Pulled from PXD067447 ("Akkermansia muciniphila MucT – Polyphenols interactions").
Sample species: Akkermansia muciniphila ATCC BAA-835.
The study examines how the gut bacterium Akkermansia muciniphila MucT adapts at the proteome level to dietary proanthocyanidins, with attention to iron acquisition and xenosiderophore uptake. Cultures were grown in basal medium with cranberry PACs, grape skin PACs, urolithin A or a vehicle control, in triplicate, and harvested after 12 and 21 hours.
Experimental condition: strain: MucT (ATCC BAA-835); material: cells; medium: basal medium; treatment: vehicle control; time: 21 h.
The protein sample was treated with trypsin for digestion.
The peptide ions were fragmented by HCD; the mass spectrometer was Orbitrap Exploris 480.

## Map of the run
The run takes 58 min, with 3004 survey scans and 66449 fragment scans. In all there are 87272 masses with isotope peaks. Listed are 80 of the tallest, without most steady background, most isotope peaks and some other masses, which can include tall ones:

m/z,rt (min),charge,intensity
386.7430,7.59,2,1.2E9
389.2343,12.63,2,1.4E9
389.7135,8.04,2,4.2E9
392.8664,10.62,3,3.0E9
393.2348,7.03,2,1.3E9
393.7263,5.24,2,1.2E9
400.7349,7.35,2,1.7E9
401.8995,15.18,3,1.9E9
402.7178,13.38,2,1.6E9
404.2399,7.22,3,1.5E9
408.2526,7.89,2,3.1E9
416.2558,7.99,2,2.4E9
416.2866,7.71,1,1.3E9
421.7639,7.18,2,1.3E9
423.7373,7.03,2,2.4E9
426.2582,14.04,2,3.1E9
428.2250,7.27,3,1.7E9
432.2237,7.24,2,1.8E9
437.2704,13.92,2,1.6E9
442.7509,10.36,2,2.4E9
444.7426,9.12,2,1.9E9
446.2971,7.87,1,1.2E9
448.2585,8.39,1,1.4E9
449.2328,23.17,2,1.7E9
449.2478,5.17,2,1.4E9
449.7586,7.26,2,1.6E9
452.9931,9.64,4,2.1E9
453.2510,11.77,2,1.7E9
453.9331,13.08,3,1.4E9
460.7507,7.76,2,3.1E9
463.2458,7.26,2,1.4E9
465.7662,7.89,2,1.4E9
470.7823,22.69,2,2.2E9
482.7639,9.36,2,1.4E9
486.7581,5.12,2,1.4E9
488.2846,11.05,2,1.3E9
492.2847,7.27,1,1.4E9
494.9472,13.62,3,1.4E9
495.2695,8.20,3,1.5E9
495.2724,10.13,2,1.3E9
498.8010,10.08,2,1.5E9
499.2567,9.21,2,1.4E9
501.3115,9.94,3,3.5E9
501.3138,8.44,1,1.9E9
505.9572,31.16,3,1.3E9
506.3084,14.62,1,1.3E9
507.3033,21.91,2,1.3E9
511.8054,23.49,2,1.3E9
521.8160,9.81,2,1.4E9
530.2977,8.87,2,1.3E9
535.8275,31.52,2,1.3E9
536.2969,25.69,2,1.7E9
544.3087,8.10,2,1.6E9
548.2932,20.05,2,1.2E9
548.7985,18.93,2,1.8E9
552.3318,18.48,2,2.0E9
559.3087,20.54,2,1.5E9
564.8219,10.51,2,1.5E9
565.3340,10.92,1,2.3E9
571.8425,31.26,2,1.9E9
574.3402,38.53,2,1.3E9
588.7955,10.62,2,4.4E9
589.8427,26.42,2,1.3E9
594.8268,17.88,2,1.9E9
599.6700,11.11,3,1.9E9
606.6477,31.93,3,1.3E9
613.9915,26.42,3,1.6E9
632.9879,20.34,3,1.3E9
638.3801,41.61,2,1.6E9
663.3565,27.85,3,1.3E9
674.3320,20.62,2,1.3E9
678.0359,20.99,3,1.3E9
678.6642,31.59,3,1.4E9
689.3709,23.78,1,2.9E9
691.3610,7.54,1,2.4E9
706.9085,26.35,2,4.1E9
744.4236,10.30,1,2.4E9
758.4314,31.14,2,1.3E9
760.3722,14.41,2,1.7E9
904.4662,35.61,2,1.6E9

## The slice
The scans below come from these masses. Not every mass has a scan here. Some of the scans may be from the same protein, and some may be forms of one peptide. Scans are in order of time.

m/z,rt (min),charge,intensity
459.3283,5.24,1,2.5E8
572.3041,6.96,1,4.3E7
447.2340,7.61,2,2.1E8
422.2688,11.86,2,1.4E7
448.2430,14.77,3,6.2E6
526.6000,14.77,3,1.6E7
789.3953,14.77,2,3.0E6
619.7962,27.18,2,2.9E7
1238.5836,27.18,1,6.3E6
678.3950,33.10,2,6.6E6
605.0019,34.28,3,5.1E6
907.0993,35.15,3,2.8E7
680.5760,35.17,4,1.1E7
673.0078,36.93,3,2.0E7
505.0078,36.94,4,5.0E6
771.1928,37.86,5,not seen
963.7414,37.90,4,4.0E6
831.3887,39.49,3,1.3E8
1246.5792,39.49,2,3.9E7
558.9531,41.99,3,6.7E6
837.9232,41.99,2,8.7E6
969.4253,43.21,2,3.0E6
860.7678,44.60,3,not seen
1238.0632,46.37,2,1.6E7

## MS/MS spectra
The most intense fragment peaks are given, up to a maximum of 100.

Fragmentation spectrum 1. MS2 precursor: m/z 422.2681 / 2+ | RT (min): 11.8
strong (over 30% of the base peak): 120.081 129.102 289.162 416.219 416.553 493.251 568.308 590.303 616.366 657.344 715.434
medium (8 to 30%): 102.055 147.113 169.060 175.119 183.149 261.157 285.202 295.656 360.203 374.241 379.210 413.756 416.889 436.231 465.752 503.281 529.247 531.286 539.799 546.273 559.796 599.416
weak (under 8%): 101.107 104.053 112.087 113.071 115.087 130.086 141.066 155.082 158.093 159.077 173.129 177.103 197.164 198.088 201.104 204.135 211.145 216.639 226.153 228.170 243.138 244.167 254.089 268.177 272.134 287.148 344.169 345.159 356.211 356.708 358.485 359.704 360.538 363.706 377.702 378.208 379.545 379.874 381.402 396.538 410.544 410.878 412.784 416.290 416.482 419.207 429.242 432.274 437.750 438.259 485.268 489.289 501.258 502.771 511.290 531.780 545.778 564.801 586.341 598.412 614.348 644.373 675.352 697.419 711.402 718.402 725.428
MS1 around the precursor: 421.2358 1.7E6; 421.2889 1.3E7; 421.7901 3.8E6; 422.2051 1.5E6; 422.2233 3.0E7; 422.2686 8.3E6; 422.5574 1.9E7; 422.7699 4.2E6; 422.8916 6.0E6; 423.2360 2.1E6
Labelled peaks: [(101.107, "a1"), (102.055, "imm(E)"), (129.102, "y1-H2O"), (130.086, "y1-NH3"), (147.113, "y1"), (204.135, "y2"), (211.145, "b2-NH3"), (228.170, "b2"), (243.138, "y5-H2O++"), (261.157, "y3"), (374.241, "y4"), (413.756, "p-NH3++"), (485.268, "y5-H2O"), (503.281, "y5"), (616.366, "y6"), (697.419, "b7"), (715.434, "y7")]
ID: KVLELGGK - 0.99
Source protein: 2,3-bisphosphoglycerate-independent phosphoglycerate mutase (gpmI, B2UMU5)
Probably co-isolated: EGGFRKPGFGGR, charge 3, m/z 422.22; its peaks: y1 175.119, y3 289.162, y4 436.231, y5 493.251, y6 590.303, y7 718.402

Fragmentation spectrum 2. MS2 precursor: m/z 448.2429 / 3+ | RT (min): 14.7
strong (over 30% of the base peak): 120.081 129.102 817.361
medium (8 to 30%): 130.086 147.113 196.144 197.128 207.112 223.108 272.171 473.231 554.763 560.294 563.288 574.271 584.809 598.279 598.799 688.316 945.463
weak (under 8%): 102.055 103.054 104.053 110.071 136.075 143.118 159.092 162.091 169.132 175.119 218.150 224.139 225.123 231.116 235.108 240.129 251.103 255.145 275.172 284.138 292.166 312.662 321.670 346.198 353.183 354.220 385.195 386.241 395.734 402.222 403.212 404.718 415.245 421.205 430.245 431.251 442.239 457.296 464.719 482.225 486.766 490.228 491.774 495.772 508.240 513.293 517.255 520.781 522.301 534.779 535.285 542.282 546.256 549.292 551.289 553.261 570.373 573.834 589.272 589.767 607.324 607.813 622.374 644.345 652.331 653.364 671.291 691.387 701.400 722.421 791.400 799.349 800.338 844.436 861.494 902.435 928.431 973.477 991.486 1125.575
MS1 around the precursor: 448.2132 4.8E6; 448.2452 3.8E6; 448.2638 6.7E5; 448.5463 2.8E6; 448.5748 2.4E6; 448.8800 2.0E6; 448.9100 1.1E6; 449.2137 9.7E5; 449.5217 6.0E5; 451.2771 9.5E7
Labelled peaks: [(102.055, "imm(E)"), (129.102, "y1-H2O"), (130.086, "y1-NH3"), (136.075, "imm(Y)"), (147.113, "y1"), (218.150, "y2"), (224.139, "b2-H2O"), (225.123, "b2-NH3"), (275.172, "y3"), (346.198, "y6++"), (353.183, "b3"), (395.734, "y7++"), (404.718, "b7++"), (421.205, "y4-NH3"), (431.251, "y8++"), (442.239, "p-H2O+++"), (482.225, "b4"), (486.766, "y9-H2O++"), (495.772, "y9++"), (534.779, "b9++"), (535.285, "y5"), (542.282, "y10-H2O++"), (551.289, "y10++"), (553.261, "b5"), (563.288, "b10++"), (652.331, "b6"), (691.387, "y6"), (791.400, "b7-NH3"), (861.494, "y8"), (1125.575, "b10")]
ID: QLE[-18.0106]EAVRPYGAK - 0.60 / QLEE[-18.0106]AVRPYGAK - 0.30
Source protein: 2,3-bisphosphoglycerate-independent phosphoglycerate mutase (gpmI, B2UMU5)

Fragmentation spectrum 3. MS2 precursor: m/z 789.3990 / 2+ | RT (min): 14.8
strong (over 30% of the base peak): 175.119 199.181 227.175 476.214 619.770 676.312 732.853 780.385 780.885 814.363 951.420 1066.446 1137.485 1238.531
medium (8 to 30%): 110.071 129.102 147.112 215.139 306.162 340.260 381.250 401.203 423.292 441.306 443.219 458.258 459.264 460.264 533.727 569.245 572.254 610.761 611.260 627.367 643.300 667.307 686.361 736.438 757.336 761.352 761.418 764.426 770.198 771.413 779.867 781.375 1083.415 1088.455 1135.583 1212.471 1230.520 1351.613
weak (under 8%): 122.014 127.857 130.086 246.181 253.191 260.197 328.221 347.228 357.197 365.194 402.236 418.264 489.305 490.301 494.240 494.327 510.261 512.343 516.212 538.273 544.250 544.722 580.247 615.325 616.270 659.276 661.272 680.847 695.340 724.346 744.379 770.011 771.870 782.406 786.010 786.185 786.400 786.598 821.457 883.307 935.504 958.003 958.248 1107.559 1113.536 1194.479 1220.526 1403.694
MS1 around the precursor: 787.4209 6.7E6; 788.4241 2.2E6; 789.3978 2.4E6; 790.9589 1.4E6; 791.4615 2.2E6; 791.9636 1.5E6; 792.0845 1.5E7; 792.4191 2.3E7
Labelled peaks: [(110.071, "imm(H)"), (175.119, "y1"), (199.181, "a2"), (215.139, "int(IT)"), (227.175, "b2"), (306.162, "y2"), (328.221, "int(LIT)"), (340.260, "b3"), (401.203, "int(ITAD)"), (423.292, "b4-H2O"), (441.306, "b4"), (443.219, "y3"), (476.214, "y8++"), (494.327, "b5-H2O"), (512.343, "b5"), (533.727, "y9++"), (569.245, "y10++"), (572.254, "y4"), (610.761, "y11-H2O++"), (611.260, "y11-NH3++"), (619.770, "y11++"), (627.367, "b6"), (643.300, "y5"), (667.307, "y12-H2O++"), (676.312, "y12++"), (724.346, "y13-NH3++"), (732.853, "y13++"), (736.438, "a7"), (757.336, "y6"), (764.426, "b7"), (780.385, "p-H2O++"), (780.885, "p-NH3++"), (814.363, "y7"), (821.457, "b8"), (935.504, "b9"), (951.420, "y8"), (1066.446, "y9"), (1135.583, "b11"), (1137.485, "y10"), (1220.526, "y11-H2O"), (1238.531, "y11"), (1351.613, "y12")]
ID: LLITADHGNAEHMR - 0.99
Source protein: 2,3-bisphosphoglycerate-independent phosphoglycerate mutase (gpmI, B2UMU5)

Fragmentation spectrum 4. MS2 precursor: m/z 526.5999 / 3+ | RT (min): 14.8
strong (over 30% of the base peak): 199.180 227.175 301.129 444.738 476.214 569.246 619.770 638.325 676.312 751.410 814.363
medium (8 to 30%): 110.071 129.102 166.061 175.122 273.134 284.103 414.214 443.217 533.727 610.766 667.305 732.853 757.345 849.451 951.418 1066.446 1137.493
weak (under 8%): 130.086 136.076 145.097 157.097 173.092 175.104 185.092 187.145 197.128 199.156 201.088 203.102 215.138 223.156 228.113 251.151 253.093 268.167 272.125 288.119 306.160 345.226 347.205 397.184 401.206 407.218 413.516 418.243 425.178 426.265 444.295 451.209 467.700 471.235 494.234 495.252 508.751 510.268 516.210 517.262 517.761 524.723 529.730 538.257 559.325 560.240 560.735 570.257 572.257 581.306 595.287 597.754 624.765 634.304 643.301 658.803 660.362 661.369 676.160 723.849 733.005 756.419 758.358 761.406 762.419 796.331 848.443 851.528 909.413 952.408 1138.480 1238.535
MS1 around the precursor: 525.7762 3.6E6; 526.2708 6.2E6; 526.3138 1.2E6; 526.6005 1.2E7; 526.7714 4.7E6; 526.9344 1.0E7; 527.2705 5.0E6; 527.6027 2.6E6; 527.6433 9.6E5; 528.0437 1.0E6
The same neutral mass as scan 3, in a different charge state and at about the same time. The peaks in common include that scan's y9, y9++, y10, y10++, y11, y11++, y12++ and y13++.
Labelled peaks: [(110.071, "imm(H)"), (145.097, "int(TA-CO)"), (173.092, "int(TA)"), (187.145, "int(IT-CO)"), (197.128, "int(IT-H2O)"), (199.180, "a2"), (201.088, "int(AE)"), (215.138, "int(IT)"), (227.175, "b2"), (253.093, "int(DH)"), (288.119, "int(TAD)"), (306.160, "y2"), (401.206, "int(ITAD)"), (413.516, "y11+++"), (425.178, "int(TADH)"), (443.217, "y3"), (451.209, "y12+++"), (467.700, "y8-NH3++"), (476.214, "y8++"), (495.252, "b10-NH3++"), (524.723, "y9-H2O++"), (533.727, "y9++"), (560.240, "y10-H2O++"), (560.735, "y10-NH3++"), (569.246, "y10++"), (572.257, "y4"), (610.766, "y11-H2O++"), (619.770, "y11++"), (643.301, "y5"), (667.305, "y12-H2O++"), (676.312, "y12++"), (723.849, "y13-H2O++"), (732.853, "y13++"), (757.345, "y6"), (814.363, "y7"), (951.418, "y8"), (1066.446, "y9"), (1137.493, "y10"), (1238.535, "y11")]
ID: LLITADHGNAEHMR - 0.99
Source protein: 2,3-bisphosphoglycerate-independent phosphoglycerate mutase (gpmI, B2UMU5)

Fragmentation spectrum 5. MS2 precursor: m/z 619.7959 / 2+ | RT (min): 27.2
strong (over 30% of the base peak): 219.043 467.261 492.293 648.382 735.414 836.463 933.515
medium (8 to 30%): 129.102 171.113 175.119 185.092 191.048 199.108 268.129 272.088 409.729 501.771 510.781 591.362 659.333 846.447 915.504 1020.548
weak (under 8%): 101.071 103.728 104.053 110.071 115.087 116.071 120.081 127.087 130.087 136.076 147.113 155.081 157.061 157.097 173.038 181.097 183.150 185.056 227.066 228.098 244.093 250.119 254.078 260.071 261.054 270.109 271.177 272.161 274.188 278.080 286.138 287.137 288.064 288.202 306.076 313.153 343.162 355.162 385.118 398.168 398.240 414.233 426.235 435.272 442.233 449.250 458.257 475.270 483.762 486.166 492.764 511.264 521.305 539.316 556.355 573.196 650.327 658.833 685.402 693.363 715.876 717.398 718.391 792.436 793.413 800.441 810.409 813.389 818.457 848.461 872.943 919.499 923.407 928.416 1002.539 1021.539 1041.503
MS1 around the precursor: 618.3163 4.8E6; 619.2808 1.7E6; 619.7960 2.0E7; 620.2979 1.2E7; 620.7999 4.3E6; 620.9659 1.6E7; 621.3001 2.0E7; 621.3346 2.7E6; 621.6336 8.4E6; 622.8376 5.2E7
Labelled peaks: [(120.081, "imm(F)"), (129.102, "int(GV-CO)"), (157.097, "int(GV)"), (171.113, "int(PT-CO)"), (175.119, "y1"), (181.097, "int(PT-H2O)"), (185.092, "int(SP)"), (191.048, "a2"), (199.108, "int(PT)"), (219.043, "b2"), (268.129, "int(SPT-H2O)"), (271.177, "y2-NH3"), (278.080, "a3"), (286.138, "int(SPT)"), (288.064, "b3-H2O"), (288.202, "y2"), (306.076, "b3"), (343.162, "int(PTSG)"), (385.118, "b4-H2O"), (409.729, "y8-H2O++"), (435.272, "y3"), (458.257, "y9-H2O++"), (467.261, "y9++"), (475.270, "y4-NH3"), (486.166, "b5-H2O"), (492.293, "y4"), (501.771, "y10-H2O++"), (510.781, "y10++"), (573.196, "b6-H2O"), (591.362, "y5"), (648.382, "y6"), (717.398, "y7-H2O"), (718.391, "y7-NH3"), (735.414, "y7"), (818.457, "y8-H2O"), (836.463, "y8"), (915.504, "y9-H2O"), (933.515, "y9"), (1002.539, "y10-H2O"), (1020.548, "y10")]
ID: DCSPTSGVGFIR - 0.99
Source protein: 2,3-bisphosphoglycerate-independent phosphoglycerate mutase (gpmI, B2UMU5)

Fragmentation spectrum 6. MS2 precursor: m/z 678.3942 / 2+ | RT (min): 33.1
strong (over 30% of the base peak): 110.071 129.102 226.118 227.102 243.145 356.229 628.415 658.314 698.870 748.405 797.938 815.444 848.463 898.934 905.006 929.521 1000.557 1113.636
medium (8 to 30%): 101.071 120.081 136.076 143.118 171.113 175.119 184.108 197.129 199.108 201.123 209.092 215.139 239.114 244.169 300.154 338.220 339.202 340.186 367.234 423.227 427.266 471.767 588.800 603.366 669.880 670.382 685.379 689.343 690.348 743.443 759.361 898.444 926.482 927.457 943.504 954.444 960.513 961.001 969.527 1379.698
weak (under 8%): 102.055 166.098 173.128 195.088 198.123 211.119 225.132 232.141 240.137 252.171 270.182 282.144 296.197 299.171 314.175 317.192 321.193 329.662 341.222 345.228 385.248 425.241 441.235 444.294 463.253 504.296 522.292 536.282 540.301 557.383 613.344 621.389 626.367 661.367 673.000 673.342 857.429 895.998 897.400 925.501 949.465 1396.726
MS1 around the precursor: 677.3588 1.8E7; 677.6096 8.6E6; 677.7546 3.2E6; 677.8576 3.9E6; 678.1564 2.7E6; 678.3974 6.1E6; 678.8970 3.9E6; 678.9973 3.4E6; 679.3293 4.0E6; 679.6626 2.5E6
Labelled peaks: [(175.119, "y1"), (225.132, "b2-H2O"), (226.118, "b2-NH3"), (232.141, "y2"), (243.145, "b2"), (270.182, "int(VLG)"), (300.154, "int(DAI)"), (338.220, "b3-H2O"), (339.202, "b3-NH3"), (345.228, "y3"), (356.229, "b3"), (427.266, "b4"), (444.294, "y4"), (557.383, "y5"), (613.344, "b5"), (628.415, "y6"), (669.880, "p-NH3++"), (670.382, "p-NH3++ iso1"), (743.443, "y7"), (929.521, "y8"), (1000.557, "y9"), (1113.636, "y10")]
ID: NKLAWDAIVLGR - 0.99
Source protein: 2,3-bisphosphoglycerate-independent phosphoglycerate mutase (gpmI, B2UMU5)

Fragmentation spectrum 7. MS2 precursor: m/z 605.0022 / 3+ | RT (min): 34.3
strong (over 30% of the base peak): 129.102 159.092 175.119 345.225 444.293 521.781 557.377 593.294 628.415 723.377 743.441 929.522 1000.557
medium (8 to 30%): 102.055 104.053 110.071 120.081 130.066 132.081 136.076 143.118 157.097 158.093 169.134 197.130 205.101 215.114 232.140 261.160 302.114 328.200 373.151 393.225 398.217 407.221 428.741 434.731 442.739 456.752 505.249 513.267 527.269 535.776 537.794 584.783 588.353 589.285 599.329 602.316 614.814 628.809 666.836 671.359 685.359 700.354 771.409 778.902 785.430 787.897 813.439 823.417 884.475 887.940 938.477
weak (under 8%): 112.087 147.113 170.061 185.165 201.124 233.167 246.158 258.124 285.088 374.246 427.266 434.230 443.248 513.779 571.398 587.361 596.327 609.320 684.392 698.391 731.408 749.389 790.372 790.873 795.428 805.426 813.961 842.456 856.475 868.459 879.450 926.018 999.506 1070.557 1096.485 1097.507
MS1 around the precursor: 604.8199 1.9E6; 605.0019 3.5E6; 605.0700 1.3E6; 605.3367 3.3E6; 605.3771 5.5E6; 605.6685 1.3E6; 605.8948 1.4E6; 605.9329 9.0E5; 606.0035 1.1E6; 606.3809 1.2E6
Relative to scan 6, this peptide measures about 457.21 Da heavier. Shared peaks include scan 6's y2, y3, y4, y5, y6, y7, y8 and y9. Moved by the same mass: scan 6's b2 to 700.354 (b5 here), b3 to 813.439 (b6 here), b4 to 884.475 (b7 here), b5 to 1070.557 (b8 here).
Labelled peaks: [(112.087, "imm(R-NH3)"), (158.093, "y1-NH3"), (159.092, "imm(W)"), (175.119, "y1"), (215.114, "y2-NH3"), (232.140, "y2"), (258.124, "int(AW)"), (302.114, "b2"), (328.200, "y3-NH3"), (345.225, "y3"), (373.151, "int(AWD)"), (398.217, "b6-H2O++"), (407.221, "b6++"), (427.266, "y4-NH3"), (434.230, "b7-NH3++"), (442.739, "b7++"), (444.293, "y4"), (456.752, "y8-NH3++"), (527.269, "b8-NH3++"), (535.776, "b8++"), (557.377, "y5"), (584.783, "b9-NH3++"), (593.294, "b9++"), (599.329, "p-NH3+++"), (628.415, "y6"), (628.809, "b10++"), (685.359, "b11++"), (700.354, "b5"), (743.441, "y7"), (795.428, "b6-H2O"), (813.439, "b6"), (813.961, "y14++"), (856.475, "a7"), (884.475, "b7"), (929.522, "y8"), (1000.557, "y9"), (1070.557, "b8")]
ID: WDRNKLAWDAIVLGR - 0.99
Source protein: 2,3-bisphosphoglycerate-independent phosphoglycerate mutase (gpmI, B2UMU5)

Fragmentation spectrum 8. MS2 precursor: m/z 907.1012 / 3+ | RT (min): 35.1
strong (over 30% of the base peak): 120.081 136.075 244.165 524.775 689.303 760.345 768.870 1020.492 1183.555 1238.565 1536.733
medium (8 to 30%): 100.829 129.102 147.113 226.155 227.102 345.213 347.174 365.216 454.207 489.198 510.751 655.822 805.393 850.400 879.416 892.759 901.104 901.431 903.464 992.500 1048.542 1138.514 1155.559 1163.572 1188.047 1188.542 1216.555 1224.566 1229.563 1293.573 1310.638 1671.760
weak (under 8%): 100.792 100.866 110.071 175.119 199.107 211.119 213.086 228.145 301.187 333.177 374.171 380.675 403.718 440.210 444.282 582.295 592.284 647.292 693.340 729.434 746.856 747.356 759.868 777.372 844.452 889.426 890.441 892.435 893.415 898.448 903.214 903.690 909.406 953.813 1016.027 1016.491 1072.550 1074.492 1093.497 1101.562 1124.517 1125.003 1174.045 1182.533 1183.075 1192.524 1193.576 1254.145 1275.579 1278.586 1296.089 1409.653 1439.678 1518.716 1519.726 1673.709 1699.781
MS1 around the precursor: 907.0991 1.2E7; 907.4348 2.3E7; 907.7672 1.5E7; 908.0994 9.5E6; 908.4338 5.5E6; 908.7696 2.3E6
Labelled peaks: [(120.081, "imm(F)"), (129.102, "y1-H2O"), (136.075, "imm(Y)"), (147.113, "y1"), (199.107, "int(TP)"), (211.119, "b2-NH3"), (226.155, "y2-H2O"), (227.102, "int(PE)"), (228.145, "b2"), (244.165, "y2"), (345.213, "y3"), (365.216, "y6++"), (374.171, "int(PEF)"), (380.675, "b7++"), (444.282, "y4"), (454.207, "b8++"), (489.198, "int(PEFD)"), (510.751, "b9++"), (524.775, "y9++"), (592.284, "b10++"), (655.822, "y11++"), (689.303, "b6"), (759.868, "y13-H2O++"), (760.345, "b7"), (768.870, "y13++"), (844.452, "y7"), (850.400, "y14++"), (901.104, "p-H2O+++"), (901.431, "p-NH3+++"), (992.500, "a9"), (1020.492, "b9"), (1048.542, "y9"), (1138.514, "b19++"), (1155.559, "a10"), (1163.572, "y10"), (1183.555, "b10"), (1188.047, "b20++"), (1188.542, "b20++ iso1"), (1229.563, "b21-H2O++"), (1238.565, "b21++"), (1278.586, "b22-NH3++"), (1310.638, "y11"), (1409.653, "b12"), (1439.678, "y12"), (1518.716, "y13-H2O"), (1519.726, "y13-H2O iso1"), (1536.733, "y13"), (1671.760, "b14"), (1699.781, "y14")]
ID: ARQMSDAFLYPEFDGFDREVTPK - 0.99
Source protein: 2,3-bisphosphoglycerate-independent phosphoglycerate mutase (gpmI, B2UMU5)

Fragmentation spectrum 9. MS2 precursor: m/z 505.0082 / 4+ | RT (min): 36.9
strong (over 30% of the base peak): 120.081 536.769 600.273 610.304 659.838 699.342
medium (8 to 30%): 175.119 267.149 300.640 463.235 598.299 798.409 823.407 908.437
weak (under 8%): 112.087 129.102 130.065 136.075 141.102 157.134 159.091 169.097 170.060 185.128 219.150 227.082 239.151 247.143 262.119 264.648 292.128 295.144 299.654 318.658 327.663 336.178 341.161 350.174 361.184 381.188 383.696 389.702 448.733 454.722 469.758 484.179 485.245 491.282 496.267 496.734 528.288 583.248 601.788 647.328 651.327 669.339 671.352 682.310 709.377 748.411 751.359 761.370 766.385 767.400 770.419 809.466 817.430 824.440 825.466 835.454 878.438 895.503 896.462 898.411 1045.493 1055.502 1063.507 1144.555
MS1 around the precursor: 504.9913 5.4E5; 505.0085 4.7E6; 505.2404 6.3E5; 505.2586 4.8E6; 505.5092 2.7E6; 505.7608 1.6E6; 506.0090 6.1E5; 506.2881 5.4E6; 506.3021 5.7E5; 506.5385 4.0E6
Labelled peaks: [(112.087, "imm(R-NH3)"), (120.081, "b2-NH3++"), (175.119, "y1"), (219.150, "int(VF-CO)"), (239.151, "b2-NH3"), (247.143, "int(VF)"), (262.119, "int(FN)"), (267.149, "int(FF-CO)"), (292.128, "b5-NH3++"), (295.144, "int(FF)"), (300.640, "b5++"), (350.174, "b6++"), (361.184, "y3"), (381.188, "y6-NH3++"), (389.702, "y6++"), (454.722, "y7-NH3++"), (463.235, "y7++"), (485.245, "b4"), (536.769, "y8++"), (583.248, "b5-NH3"), (600.273, "b5"), (601.788, "y9-NH3++"), (610.304, "y9++"), (647.328, "y5-NH3"), (651.327, "y10-NH3++"), (659.838, "y10++"), (682.310, "b6-NH3"), (699.342, "b6"), (709.377, "y11++"), (761.370, "y6-NH3"), (770.419, "a7"), (798.409, "b7"), (908.437, "y7-NH3"), (1055.502, "y8-NH3")]
ID: VRDNDVVFFFNFRADR - 0.99
Source protein: 2,3-bisphosphoglycerate-independent phosphoglycerate mutase (gpmI, B2UMU5)

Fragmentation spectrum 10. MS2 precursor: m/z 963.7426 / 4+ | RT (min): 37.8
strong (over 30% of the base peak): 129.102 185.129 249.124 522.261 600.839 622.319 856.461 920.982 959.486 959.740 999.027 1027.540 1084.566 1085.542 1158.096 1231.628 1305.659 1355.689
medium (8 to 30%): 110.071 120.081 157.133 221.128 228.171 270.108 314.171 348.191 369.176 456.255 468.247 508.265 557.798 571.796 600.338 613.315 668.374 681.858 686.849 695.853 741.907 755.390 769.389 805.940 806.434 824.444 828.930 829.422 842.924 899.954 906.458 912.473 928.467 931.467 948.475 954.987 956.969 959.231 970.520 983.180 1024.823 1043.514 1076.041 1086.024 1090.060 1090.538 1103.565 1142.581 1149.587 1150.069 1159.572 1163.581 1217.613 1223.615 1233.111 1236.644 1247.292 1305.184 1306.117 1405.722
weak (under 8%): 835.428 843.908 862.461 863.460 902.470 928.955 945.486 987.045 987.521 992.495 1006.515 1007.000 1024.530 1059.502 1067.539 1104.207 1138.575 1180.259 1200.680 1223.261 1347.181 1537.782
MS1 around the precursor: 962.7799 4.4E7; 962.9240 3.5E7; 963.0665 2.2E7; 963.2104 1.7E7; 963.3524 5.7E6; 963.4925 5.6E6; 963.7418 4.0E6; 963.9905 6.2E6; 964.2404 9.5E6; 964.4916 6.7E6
Labelled peaks: [(110.071, "imm(H)"), (120.081, "imm(F)"), (157.133, "a2"), (185.129, "b2"), (221.128, "int(TF-CO)"), (249.124, "int(TF)"), (314.171, "b3"), (348.191, "int(VTF)"), (456.255, "y4"), (522.261, "b9++"), (571.796, "b10++"), (613.315, "b11-H2O++"), (622.319, "b11++"), (668.374, "y12++"), (686.849, "b12-H2O++"), (695.853, "b12++"), (741.907, "y13++"), (769.389, "b13++"), (805.940, "y14++"), (835.428, "b7"), (842.924, "b14++"), (856.461, "y15++"), (899.954, "b15++"), (906.458, "b8"), (912.473, "y16-NH3++"), (920.982, "y16++"), (928.467, "b16++"), (956.969, "b17++"), (959.231, "p-H2O++++"), (959.486, "p-NH3++++"), (959.740, "p-NH3++++ iso1"), (970.520, "y17++"), (999.027, "y18++"), (1006.515, "b18++"), (1027.540, "y19++"), (1043.514, "b9"), (1076.041, "y20-NH3++"), (1084.566, "y20++"), (1103.565, "y29+++"), (1142.581, "b10"), (1149.587, "y21-NH3++"), (1158.096, "y21++"), (1180.259, "y31+++"), (1223.261, "y32+++"), (1231.628, "y22++"), (1305.184, "y23++"), (1347.181, "y24-NH3++"), (1355.689, "y24++"), (1537.782, "b13")]
ID: IAETEKYAHVTFFFNGGVETQFPGEDRILVPSPR - 0.99
Source protein: 2,3-bisphosphoglycerate-independent phosphoglycerate mutase (gpmI, B2UMU5)

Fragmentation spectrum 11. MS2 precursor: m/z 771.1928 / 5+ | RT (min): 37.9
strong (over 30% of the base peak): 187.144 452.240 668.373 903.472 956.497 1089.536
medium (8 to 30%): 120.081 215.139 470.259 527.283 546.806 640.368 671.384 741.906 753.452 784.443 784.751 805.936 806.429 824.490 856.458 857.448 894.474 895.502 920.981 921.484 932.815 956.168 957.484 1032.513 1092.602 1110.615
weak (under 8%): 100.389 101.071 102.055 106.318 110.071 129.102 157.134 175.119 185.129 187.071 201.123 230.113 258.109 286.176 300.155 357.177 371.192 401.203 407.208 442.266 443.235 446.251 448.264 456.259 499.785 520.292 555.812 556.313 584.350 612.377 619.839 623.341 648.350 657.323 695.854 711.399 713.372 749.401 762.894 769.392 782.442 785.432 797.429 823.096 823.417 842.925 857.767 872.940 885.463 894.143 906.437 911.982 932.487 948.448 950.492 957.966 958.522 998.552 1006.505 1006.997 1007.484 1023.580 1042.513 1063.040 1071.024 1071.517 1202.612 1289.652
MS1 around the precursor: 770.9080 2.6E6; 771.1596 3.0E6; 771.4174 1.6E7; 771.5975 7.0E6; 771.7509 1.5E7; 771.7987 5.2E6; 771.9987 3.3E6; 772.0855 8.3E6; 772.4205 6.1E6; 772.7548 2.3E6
Same neutral mass as scan 10, in a different charge state and at about the same time. Shared peaks include that scan's b14++, b18++, y4, y12++, y13++, y14++, y15++ and y16++.
Labelled peaks: [(101.071, "imm(Q)"), (102.055, "imm(E)"), (110.071, "imm(H)"), (120.081, "imm(F)"), (157.134, "a2"), (175.119, "y1"), (185.129, "b2"), (286.176, "a3"), (456.259, "y4"), (619.839, "y11++"), (668.373, "y12++"), (695.854, "b12++"), (741.906, "y13++"), (769.392, "b13++"), (797.429, "y14-NH3++"), (805.936, "y14++"), (842.925, "b14++"), (856.458, "y15++"), (911.982, "y16-H2O++"), (920.981, "y16++"), (921.484, "y16++ iso1"), (948.448, "b17-NH3++"), (1006.505, "b18++"), (1071.024, "b19++"), (1071.517, "b19++ iso1")]
ID: IAETEKYAHVTFFFNGGVETQFPGEDRILVPSPR - 0.90
Source protein: 2,3-bisphosphoglycerate-independent phosphoglycerate mutase (gpmI, B2UMU5)
Probably co-isolated: IGEAVGIIAAQSIGEPGTQLTMR, charge 3, m/z 771.41; its peaks: b3 300.155, b4 371.192, y3 407.208, b5 470.259, y4 520.292, b6 527.283, b7 640.368, y5 648.350, y6 749.401, b8 753.452, b9 824.490, y8 903.472, b11 1023.580, y9 1032.513, y10 1089.536, b12 1110.615, y12 1289.652

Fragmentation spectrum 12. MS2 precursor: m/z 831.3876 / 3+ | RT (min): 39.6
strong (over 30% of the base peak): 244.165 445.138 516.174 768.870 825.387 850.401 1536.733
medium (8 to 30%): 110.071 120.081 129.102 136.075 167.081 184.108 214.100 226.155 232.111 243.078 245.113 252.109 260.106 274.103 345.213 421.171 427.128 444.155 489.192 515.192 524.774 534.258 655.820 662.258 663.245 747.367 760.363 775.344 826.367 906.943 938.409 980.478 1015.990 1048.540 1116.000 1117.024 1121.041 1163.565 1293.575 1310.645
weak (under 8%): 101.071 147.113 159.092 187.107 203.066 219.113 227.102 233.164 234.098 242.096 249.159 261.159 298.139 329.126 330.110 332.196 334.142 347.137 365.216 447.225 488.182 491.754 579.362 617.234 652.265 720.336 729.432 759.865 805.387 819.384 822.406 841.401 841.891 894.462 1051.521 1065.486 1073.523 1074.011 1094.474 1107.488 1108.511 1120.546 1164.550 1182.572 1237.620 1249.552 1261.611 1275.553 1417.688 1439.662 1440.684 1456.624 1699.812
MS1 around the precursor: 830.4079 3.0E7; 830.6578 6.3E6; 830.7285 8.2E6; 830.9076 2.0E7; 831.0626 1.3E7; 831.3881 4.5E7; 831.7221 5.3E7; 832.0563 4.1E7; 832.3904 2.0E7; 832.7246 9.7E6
Against scan 8, the neutral mass is about 227.14 Da lighter. The peaks in common include scan 8's y9, y9++, y10, y11, y11++, y13, y13++ and y14++.
Labelled peaks: [(101.071, "a1"), (120.081, "imm(F)"), (129.102, "y1-H2O"), (136.075, "imm(Y)"), (147.113, "y1"), (203.066, "int(SD)"), (219.113, "int(AF)"), (226.155, "y2-H2O"), (227.102, "int(PE)"), (232.111, "a2"), (233.164, "int(FL-CO)"), (242.096, "b2-H2O"), (243.078, "b2-NH3"), (244.165, "y2"), (260.106, "b2"), (261.159, "int(FL)"), (274.103, "int(SDA)"), (329.126, "b3-H2O"), (330.110, "b3-NH3"), (332.196, "int(AFL)"), (345.213, "y3"), (347.137, "b3"), (365.216, "y6++"), (421.171, "int(SDAF)"), (444.155, "b4-H2O"), (445.138, "b4-NH3"), (447.225, "int(DAFL)"), (515.192, "b5-H2O"), (516.174, "b5-NH3"), (524.774, "y9++"), (655.820, "y11++"), (662.258, "b6-H2O"), (663.245, "b6-NH3"), (720.336, "y12++"), (729.432, "y6"), (759.865, "y13-H2O++"), (760.363, "y13-NH3++"), (768.870, "y13++"), (775.344, "b7-H2O"), (825.387, "p-H2O+++"), (841.401, "y14-H2O++"), (841.891, "y14-NH3++"), (850.401, "y14++"), (906.943, "y15++"), (938.409, "b8-H2O"), (980.478, "y16++"), (1015.990, "y17++"), (1048.540, "y9"), (1108.511, "y19-NH3++"), (1116.000, "b19-H2O++"), (1117.024, "y19++"), (1163.565, "y10"), (1310.645, "y11"), (1536.733, "y13")]
ID: QMSDAFLYPEFDGFDREVTPK - 0.99
Source protein: 2,3-bisphosphoglycerate-independent phosphoglycerate mutase (gpmI, B2UMU5)

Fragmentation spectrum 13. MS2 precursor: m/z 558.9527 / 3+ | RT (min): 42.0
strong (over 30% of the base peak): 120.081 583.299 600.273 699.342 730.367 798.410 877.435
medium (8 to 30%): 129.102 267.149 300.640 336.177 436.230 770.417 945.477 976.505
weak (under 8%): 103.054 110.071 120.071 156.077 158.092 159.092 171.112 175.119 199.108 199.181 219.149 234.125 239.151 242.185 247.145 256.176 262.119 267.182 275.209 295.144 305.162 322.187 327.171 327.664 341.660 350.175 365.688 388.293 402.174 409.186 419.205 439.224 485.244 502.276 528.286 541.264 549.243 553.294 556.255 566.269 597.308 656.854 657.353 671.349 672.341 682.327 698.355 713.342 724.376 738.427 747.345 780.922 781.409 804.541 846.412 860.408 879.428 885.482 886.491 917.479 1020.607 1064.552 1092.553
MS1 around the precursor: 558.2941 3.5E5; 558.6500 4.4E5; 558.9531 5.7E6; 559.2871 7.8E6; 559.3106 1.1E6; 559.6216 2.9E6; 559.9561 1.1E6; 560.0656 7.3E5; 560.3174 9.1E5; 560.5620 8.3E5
Against scan 9, this peptide measures about 342.17 Da lighter. The peaks in common include that scan's b4, b5, b5++, b6, b6++, b7 and y1. Moved by the same mass, divided by the ion's charge: scan 9's y8++ to 365.688 (y5++ here), y9++ to 439.224 (y6++ here).
Labelled peaks: [(120.081, "b2-NH3++"), (158.092, "y1-NH3"), (175.119, "y1"), (219.149, "int(VF-CO)"), (234.125, "int(FN-CO)"), (239.151, "b2-NH3"), (247.145, "int(VF)"), (256.176, "b2"), (262.119, "int(FN)"), (267.149, "int(FF-CO)"), (295.144, "int(FF)"), (300.640, "b5++"), (305.162, "y2-NH3"), (322.187, "y2"), (341.660, "b6-NH3++"), (350.175, "b6++"), (365.688, "y5++"), (409.186, "int(FFN)"), (419.205, "y3-NH3"), (436.230, "y3"), (439.224, "y6++"), (485.244, "b4"), (556.255, "int(FFFN)"), (566.269, "y4-NH3"), (583.299, "y4"), (600.273, "b5"), (671.349, "a6"), (699.342, "b6"), (713.342, "y5-NH3"), (730.367, "y5"), (770.417, "a7"), (798.410, "b7"), (860.408, "y6-NH3"), (877.435, "y6"), (917.479, "a8"), (945.477, "b8"), (976.505, "y7"), (1064.552, "a9"), (1092.553, "b9")]
ID: VRDNDVVFFFNFR - 0.99
Source protein: 2,3-bisphosphoglycerate-independent phosphoglycerate mutase (gpmI, B2UMU5)

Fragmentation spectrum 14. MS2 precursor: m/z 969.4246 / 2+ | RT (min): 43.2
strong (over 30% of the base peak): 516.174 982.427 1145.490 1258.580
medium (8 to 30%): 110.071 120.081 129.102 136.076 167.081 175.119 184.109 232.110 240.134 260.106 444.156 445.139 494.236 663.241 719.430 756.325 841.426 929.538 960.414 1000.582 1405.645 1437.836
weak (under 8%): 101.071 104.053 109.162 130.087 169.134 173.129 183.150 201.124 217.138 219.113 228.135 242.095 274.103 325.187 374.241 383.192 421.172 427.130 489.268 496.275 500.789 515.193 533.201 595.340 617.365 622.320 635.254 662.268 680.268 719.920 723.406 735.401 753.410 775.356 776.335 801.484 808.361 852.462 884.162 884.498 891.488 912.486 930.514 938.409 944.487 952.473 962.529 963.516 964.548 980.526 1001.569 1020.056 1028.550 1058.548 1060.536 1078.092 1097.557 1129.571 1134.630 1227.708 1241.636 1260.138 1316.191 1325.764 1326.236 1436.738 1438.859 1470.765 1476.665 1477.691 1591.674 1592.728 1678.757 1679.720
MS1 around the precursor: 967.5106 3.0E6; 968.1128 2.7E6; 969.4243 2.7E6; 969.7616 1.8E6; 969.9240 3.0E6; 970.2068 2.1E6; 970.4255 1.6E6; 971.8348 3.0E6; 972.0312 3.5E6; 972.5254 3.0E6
Against scan 12, this peptide measures about 554.31 Da lighter. Recurring here: scan 12's b2. Moved by the same mass: that scan's y6 to 175.119 (y1 here), y9 to 494.236 (y4 here), y11 to 756.325 (y6 here), y13 to 982.427 (y8 here).
Labelled peaks: [(101.071, "a1"), (104.053, "imm(M)"), (120.081, "imm(F)"), (136.076, "imm(Y)"), (175.119, "y1"), (219.113, "int(AF)"), (232.110, "a2"), (242.095, "b2-H2O"), (260.106, "b2"), (274.103, "int(SDA)"), (421.172, "int(SDAF)"), (444.156, "b4-H2O"), (445.139, "b4-NH3"), (494.236, "y4"), (515.193, "b5-H2O"), (516.174, "b5-NH3"), (533.201, "b5"), (662.268, "b6-H2O"), (663.241, "b6-NH3"), (680.268, "b6"), (756.325, "y6"), (776.335, "b7-NH3"), (938.409, "b8-H2O"), (960.414, "p-H2O++"), (982.427, "y8"), (1145.490, "y9"), (1258.580, "y10"), (1405.645, "y11"), (1476.665, "y12"), (1678.757, "y14")]
ID: QMSDAFLYPEFDGFDR - 0.99
Source protein: 2,3-bisphosphoglycerate-independent phosphoglycerate mutase (gpmI, B2UMU5)
Probably co-isolated: EKPEGVIVQFGGQTPLNIAQALKDAGVK, charge 3, m/z 969.87; its peaks: y4 374.241, y5 489.268, y6 617.365, b7 753.410, y8 801.484, y9 929.538, y10 1000.582, y12 1227.708, y14 1437.836, b14 1470.765

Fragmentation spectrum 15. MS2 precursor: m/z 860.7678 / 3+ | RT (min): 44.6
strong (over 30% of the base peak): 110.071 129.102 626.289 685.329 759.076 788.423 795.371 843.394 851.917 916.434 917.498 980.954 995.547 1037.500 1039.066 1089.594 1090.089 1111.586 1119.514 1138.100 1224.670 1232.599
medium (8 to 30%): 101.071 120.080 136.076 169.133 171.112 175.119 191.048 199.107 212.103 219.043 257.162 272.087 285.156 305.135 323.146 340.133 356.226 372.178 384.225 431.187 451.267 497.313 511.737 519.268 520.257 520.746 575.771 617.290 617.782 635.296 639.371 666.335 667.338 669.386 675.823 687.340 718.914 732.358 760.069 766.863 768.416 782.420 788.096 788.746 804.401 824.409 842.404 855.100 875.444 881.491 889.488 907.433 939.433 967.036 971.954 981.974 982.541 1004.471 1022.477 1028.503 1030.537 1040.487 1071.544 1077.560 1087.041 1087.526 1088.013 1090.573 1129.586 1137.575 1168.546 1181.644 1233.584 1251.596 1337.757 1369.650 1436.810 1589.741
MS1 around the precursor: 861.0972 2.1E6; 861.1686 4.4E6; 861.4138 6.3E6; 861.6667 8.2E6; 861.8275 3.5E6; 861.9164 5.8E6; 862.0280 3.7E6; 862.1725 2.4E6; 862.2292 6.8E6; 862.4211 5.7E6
Against scan 5, the neutral mass is about 1341.70 Da heavier. Shared peaks include that scan's b2. Moved by the same mass, divided by the ion's charge: scan 5's y9++ to 1138.100 (y21++ here), y10++ to 1181.644 (y22++ here).
Labelled peaks: [(101.071, "imm(Q)"), (120.080, "imm(F)"), (129.102, "y1-H2O"), (136.076, "imm(Y)"), (191.048, "a2"), (219.043, "b2"), (257.162, "y3-H2O"), (759.076, "y21+++"), (855.100, "p-NH3+++"), (917.498, "y16++"), (967.036, "y17++"), (995.547, "y18++"), (1030.537, "y19-NH3++"), (1039.066, "y19++"), (1089.594, "y20++"), (1090.089, "y20++ iso1"), (1129.586, "y21-NH3++"), (1138.100, "y21++"), (1181.644, "y22++")]
ID: DCSPTSGVGFIRQLEEAVRPYGAK - 0.90
Source protein: 2,3-bisphosphoglycerate-independent phosphoglycerate mutase (gpmI, B2UMU5)
Probably co-isolated: GQHPVFGTDTQTVLEEIGYHLDEAHTDLYR, charge 4, m/z 861.17; its peaks: y1 175.119, b3 323.146, y3 451.267, b5 519.268, b6 666.335, y5 667.338, y6 804.401, b8 824.409, b9 939.433, y11 1369.650, y13 1589.741

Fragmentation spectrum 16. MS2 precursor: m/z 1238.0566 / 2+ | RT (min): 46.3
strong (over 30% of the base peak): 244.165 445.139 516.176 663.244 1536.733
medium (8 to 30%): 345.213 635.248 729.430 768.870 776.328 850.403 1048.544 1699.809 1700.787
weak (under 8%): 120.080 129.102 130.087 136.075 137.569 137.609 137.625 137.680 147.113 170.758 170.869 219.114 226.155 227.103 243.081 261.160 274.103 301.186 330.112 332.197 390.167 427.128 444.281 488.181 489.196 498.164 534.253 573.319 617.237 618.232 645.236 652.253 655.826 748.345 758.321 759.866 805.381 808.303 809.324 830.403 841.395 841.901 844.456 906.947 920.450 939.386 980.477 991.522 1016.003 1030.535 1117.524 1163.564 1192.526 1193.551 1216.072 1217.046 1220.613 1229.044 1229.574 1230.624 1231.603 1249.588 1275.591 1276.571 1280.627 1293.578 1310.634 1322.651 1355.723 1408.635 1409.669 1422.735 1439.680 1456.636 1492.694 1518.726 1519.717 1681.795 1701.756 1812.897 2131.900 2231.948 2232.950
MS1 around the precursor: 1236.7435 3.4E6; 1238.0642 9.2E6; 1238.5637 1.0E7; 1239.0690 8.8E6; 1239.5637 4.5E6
Relative to scan 12, this peptide measures about 17.04 Da lighter. The peaks in common include that scan's y11, y11++, y13, y13++, y14++, y15++, y16++ and y17++.
Labelled peaks: [(120.080, "imm(F)"), (129.102, "y1-H2O"), (130.087, "y1-NH3"), (136.075, "imm(Y)"), (147.113, "y1"), (219.114, "int(AF)"), (226.155, "y2-H2O"), (227.103, "int(PE)"), (243.081, "b2"), (244.165, "y2"), (261.160, "int(FL)"), (274.103, "int(SDA)"), (330.112, "b3"), (332.197, "int(AFL)"), (345.213, "y3"), (390.167, "int(YPE)"), (427.128, "b4-H2O"), (444.281, "y4"), (445.139, "b4"), (488.181, "a5"), (489.196, "int(PEFD)"), (498.164, "b5-H2O"), (516.176, "b5"), (573.319, "y5"), (635.248, "a6"), (645.236, "b6-H2O"), (655.826, "y11++"), (663.244, "b6"), (729.430, "y6"), (758.321, "b7-H2O"), (759.866, "y13-H2O++"), (768.870, "y13++"), (776.328, "b7"), (841.395, "y14-H2O++"), (841.901, "y14-H2O++ iso1"), (844.456, "y7"), (850.403, "y14++"), (906.947, "y15++"), (939.386, "b8"), (980.477, "y16++"), (991.522, "y8"), (1016.003, "y17++"), (1030.535, "y9-H2O"), (1048.544, "y9"), (1163.564, "y10"), (1229.044, "p-H2O++"), (1310.634, "y11"), (1439.680, "y12"), (1518.726, "y13-H2O"), (1519.717, "y13-NH3"), (1536.733, "y13"), (1681.795, "y14-H2O"), (1699.809, "y14"), (1812.897, "y15"), (2231.948, "b19"), (2232.950, "b19 iso1")]
ID: [-17.0265]-QMSDAFLYPEFDGFDREVTPK - 0.90
Source protein: 2,3-bisphosphoglycerate-independent phosphoglycerate mutase (gpmI, B2UMU5)

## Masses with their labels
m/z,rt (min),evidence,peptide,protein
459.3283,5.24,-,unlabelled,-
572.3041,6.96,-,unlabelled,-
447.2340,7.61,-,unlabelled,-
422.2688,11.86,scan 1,KVLELGGK,gpmI
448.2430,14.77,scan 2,QLE[-18.0106]EAVRPYGAK (site uncertain),gpmI
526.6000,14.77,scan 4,LLITADHGNAEHMR,gpmI
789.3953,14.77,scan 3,LLITADHGNAEHMR,gpmI
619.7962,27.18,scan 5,DCSPTSGVGFIR,gpmI
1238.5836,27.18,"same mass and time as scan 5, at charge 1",DCSPTSGVGFIR,gpmI
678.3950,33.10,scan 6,NKLAWDAIVLGR,gpmI
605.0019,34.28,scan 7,WDRNKLAWDAIVLGR,gpmI
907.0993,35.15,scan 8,ARQMSDAFLYPEFDGFDREVTPK,gpmI
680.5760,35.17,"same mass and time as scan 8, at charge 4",ARQMSDAFLYPEFDGFDREVTPK,gpmI
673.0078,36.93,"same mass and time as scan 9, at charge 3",VRDNDVVFFFNFRADR,gpmI
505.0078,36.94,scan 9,VRDNDVVFFFNFRADR,gpmI
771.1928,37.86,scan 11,IAETEKYAHVTFFFNGGVETQFPGEDRILVPSPR,gpmI
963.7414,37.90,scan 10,IAETEKYAHVTFFFNGGVETQFPGEDRILVPSPR,gpmI
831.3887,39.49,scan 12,QMSDAFLYPEFDGFDREVTPK,gpmI
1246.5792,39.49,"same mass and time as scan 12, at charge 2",QMSDAFLYPEFDGFDREVTPK,gpmI
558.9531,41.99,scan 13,VRDNDVVFFFNFR,gpmI
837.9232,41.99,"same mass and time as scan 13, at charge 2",VRDNDVVFFFNFR,gpmI
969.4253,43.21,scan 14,QMSDAFLYPEFDGFDR,gpmI
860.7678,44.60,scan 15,DCSPTSGVGFIRQLEEAVRPYGAK,gpmI
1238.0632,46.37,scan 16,[-17.0265]-QMSDAFLYPEFDGFDREVTPK,gpmI

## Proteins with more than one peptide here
- Scans 1, 2, 3, 4, 5, 6, 7, 8, 9, 10, 11, 12, 13, 14, 15 and 16: 13 peptides of 2,3-bisphosphoglycerate-independent phosphoglycerate mutase (gpmI, B2UMU5). These scans cover residues 159-182, 199-213, 251-289, 331-364 and 430-451 of its 514 residues.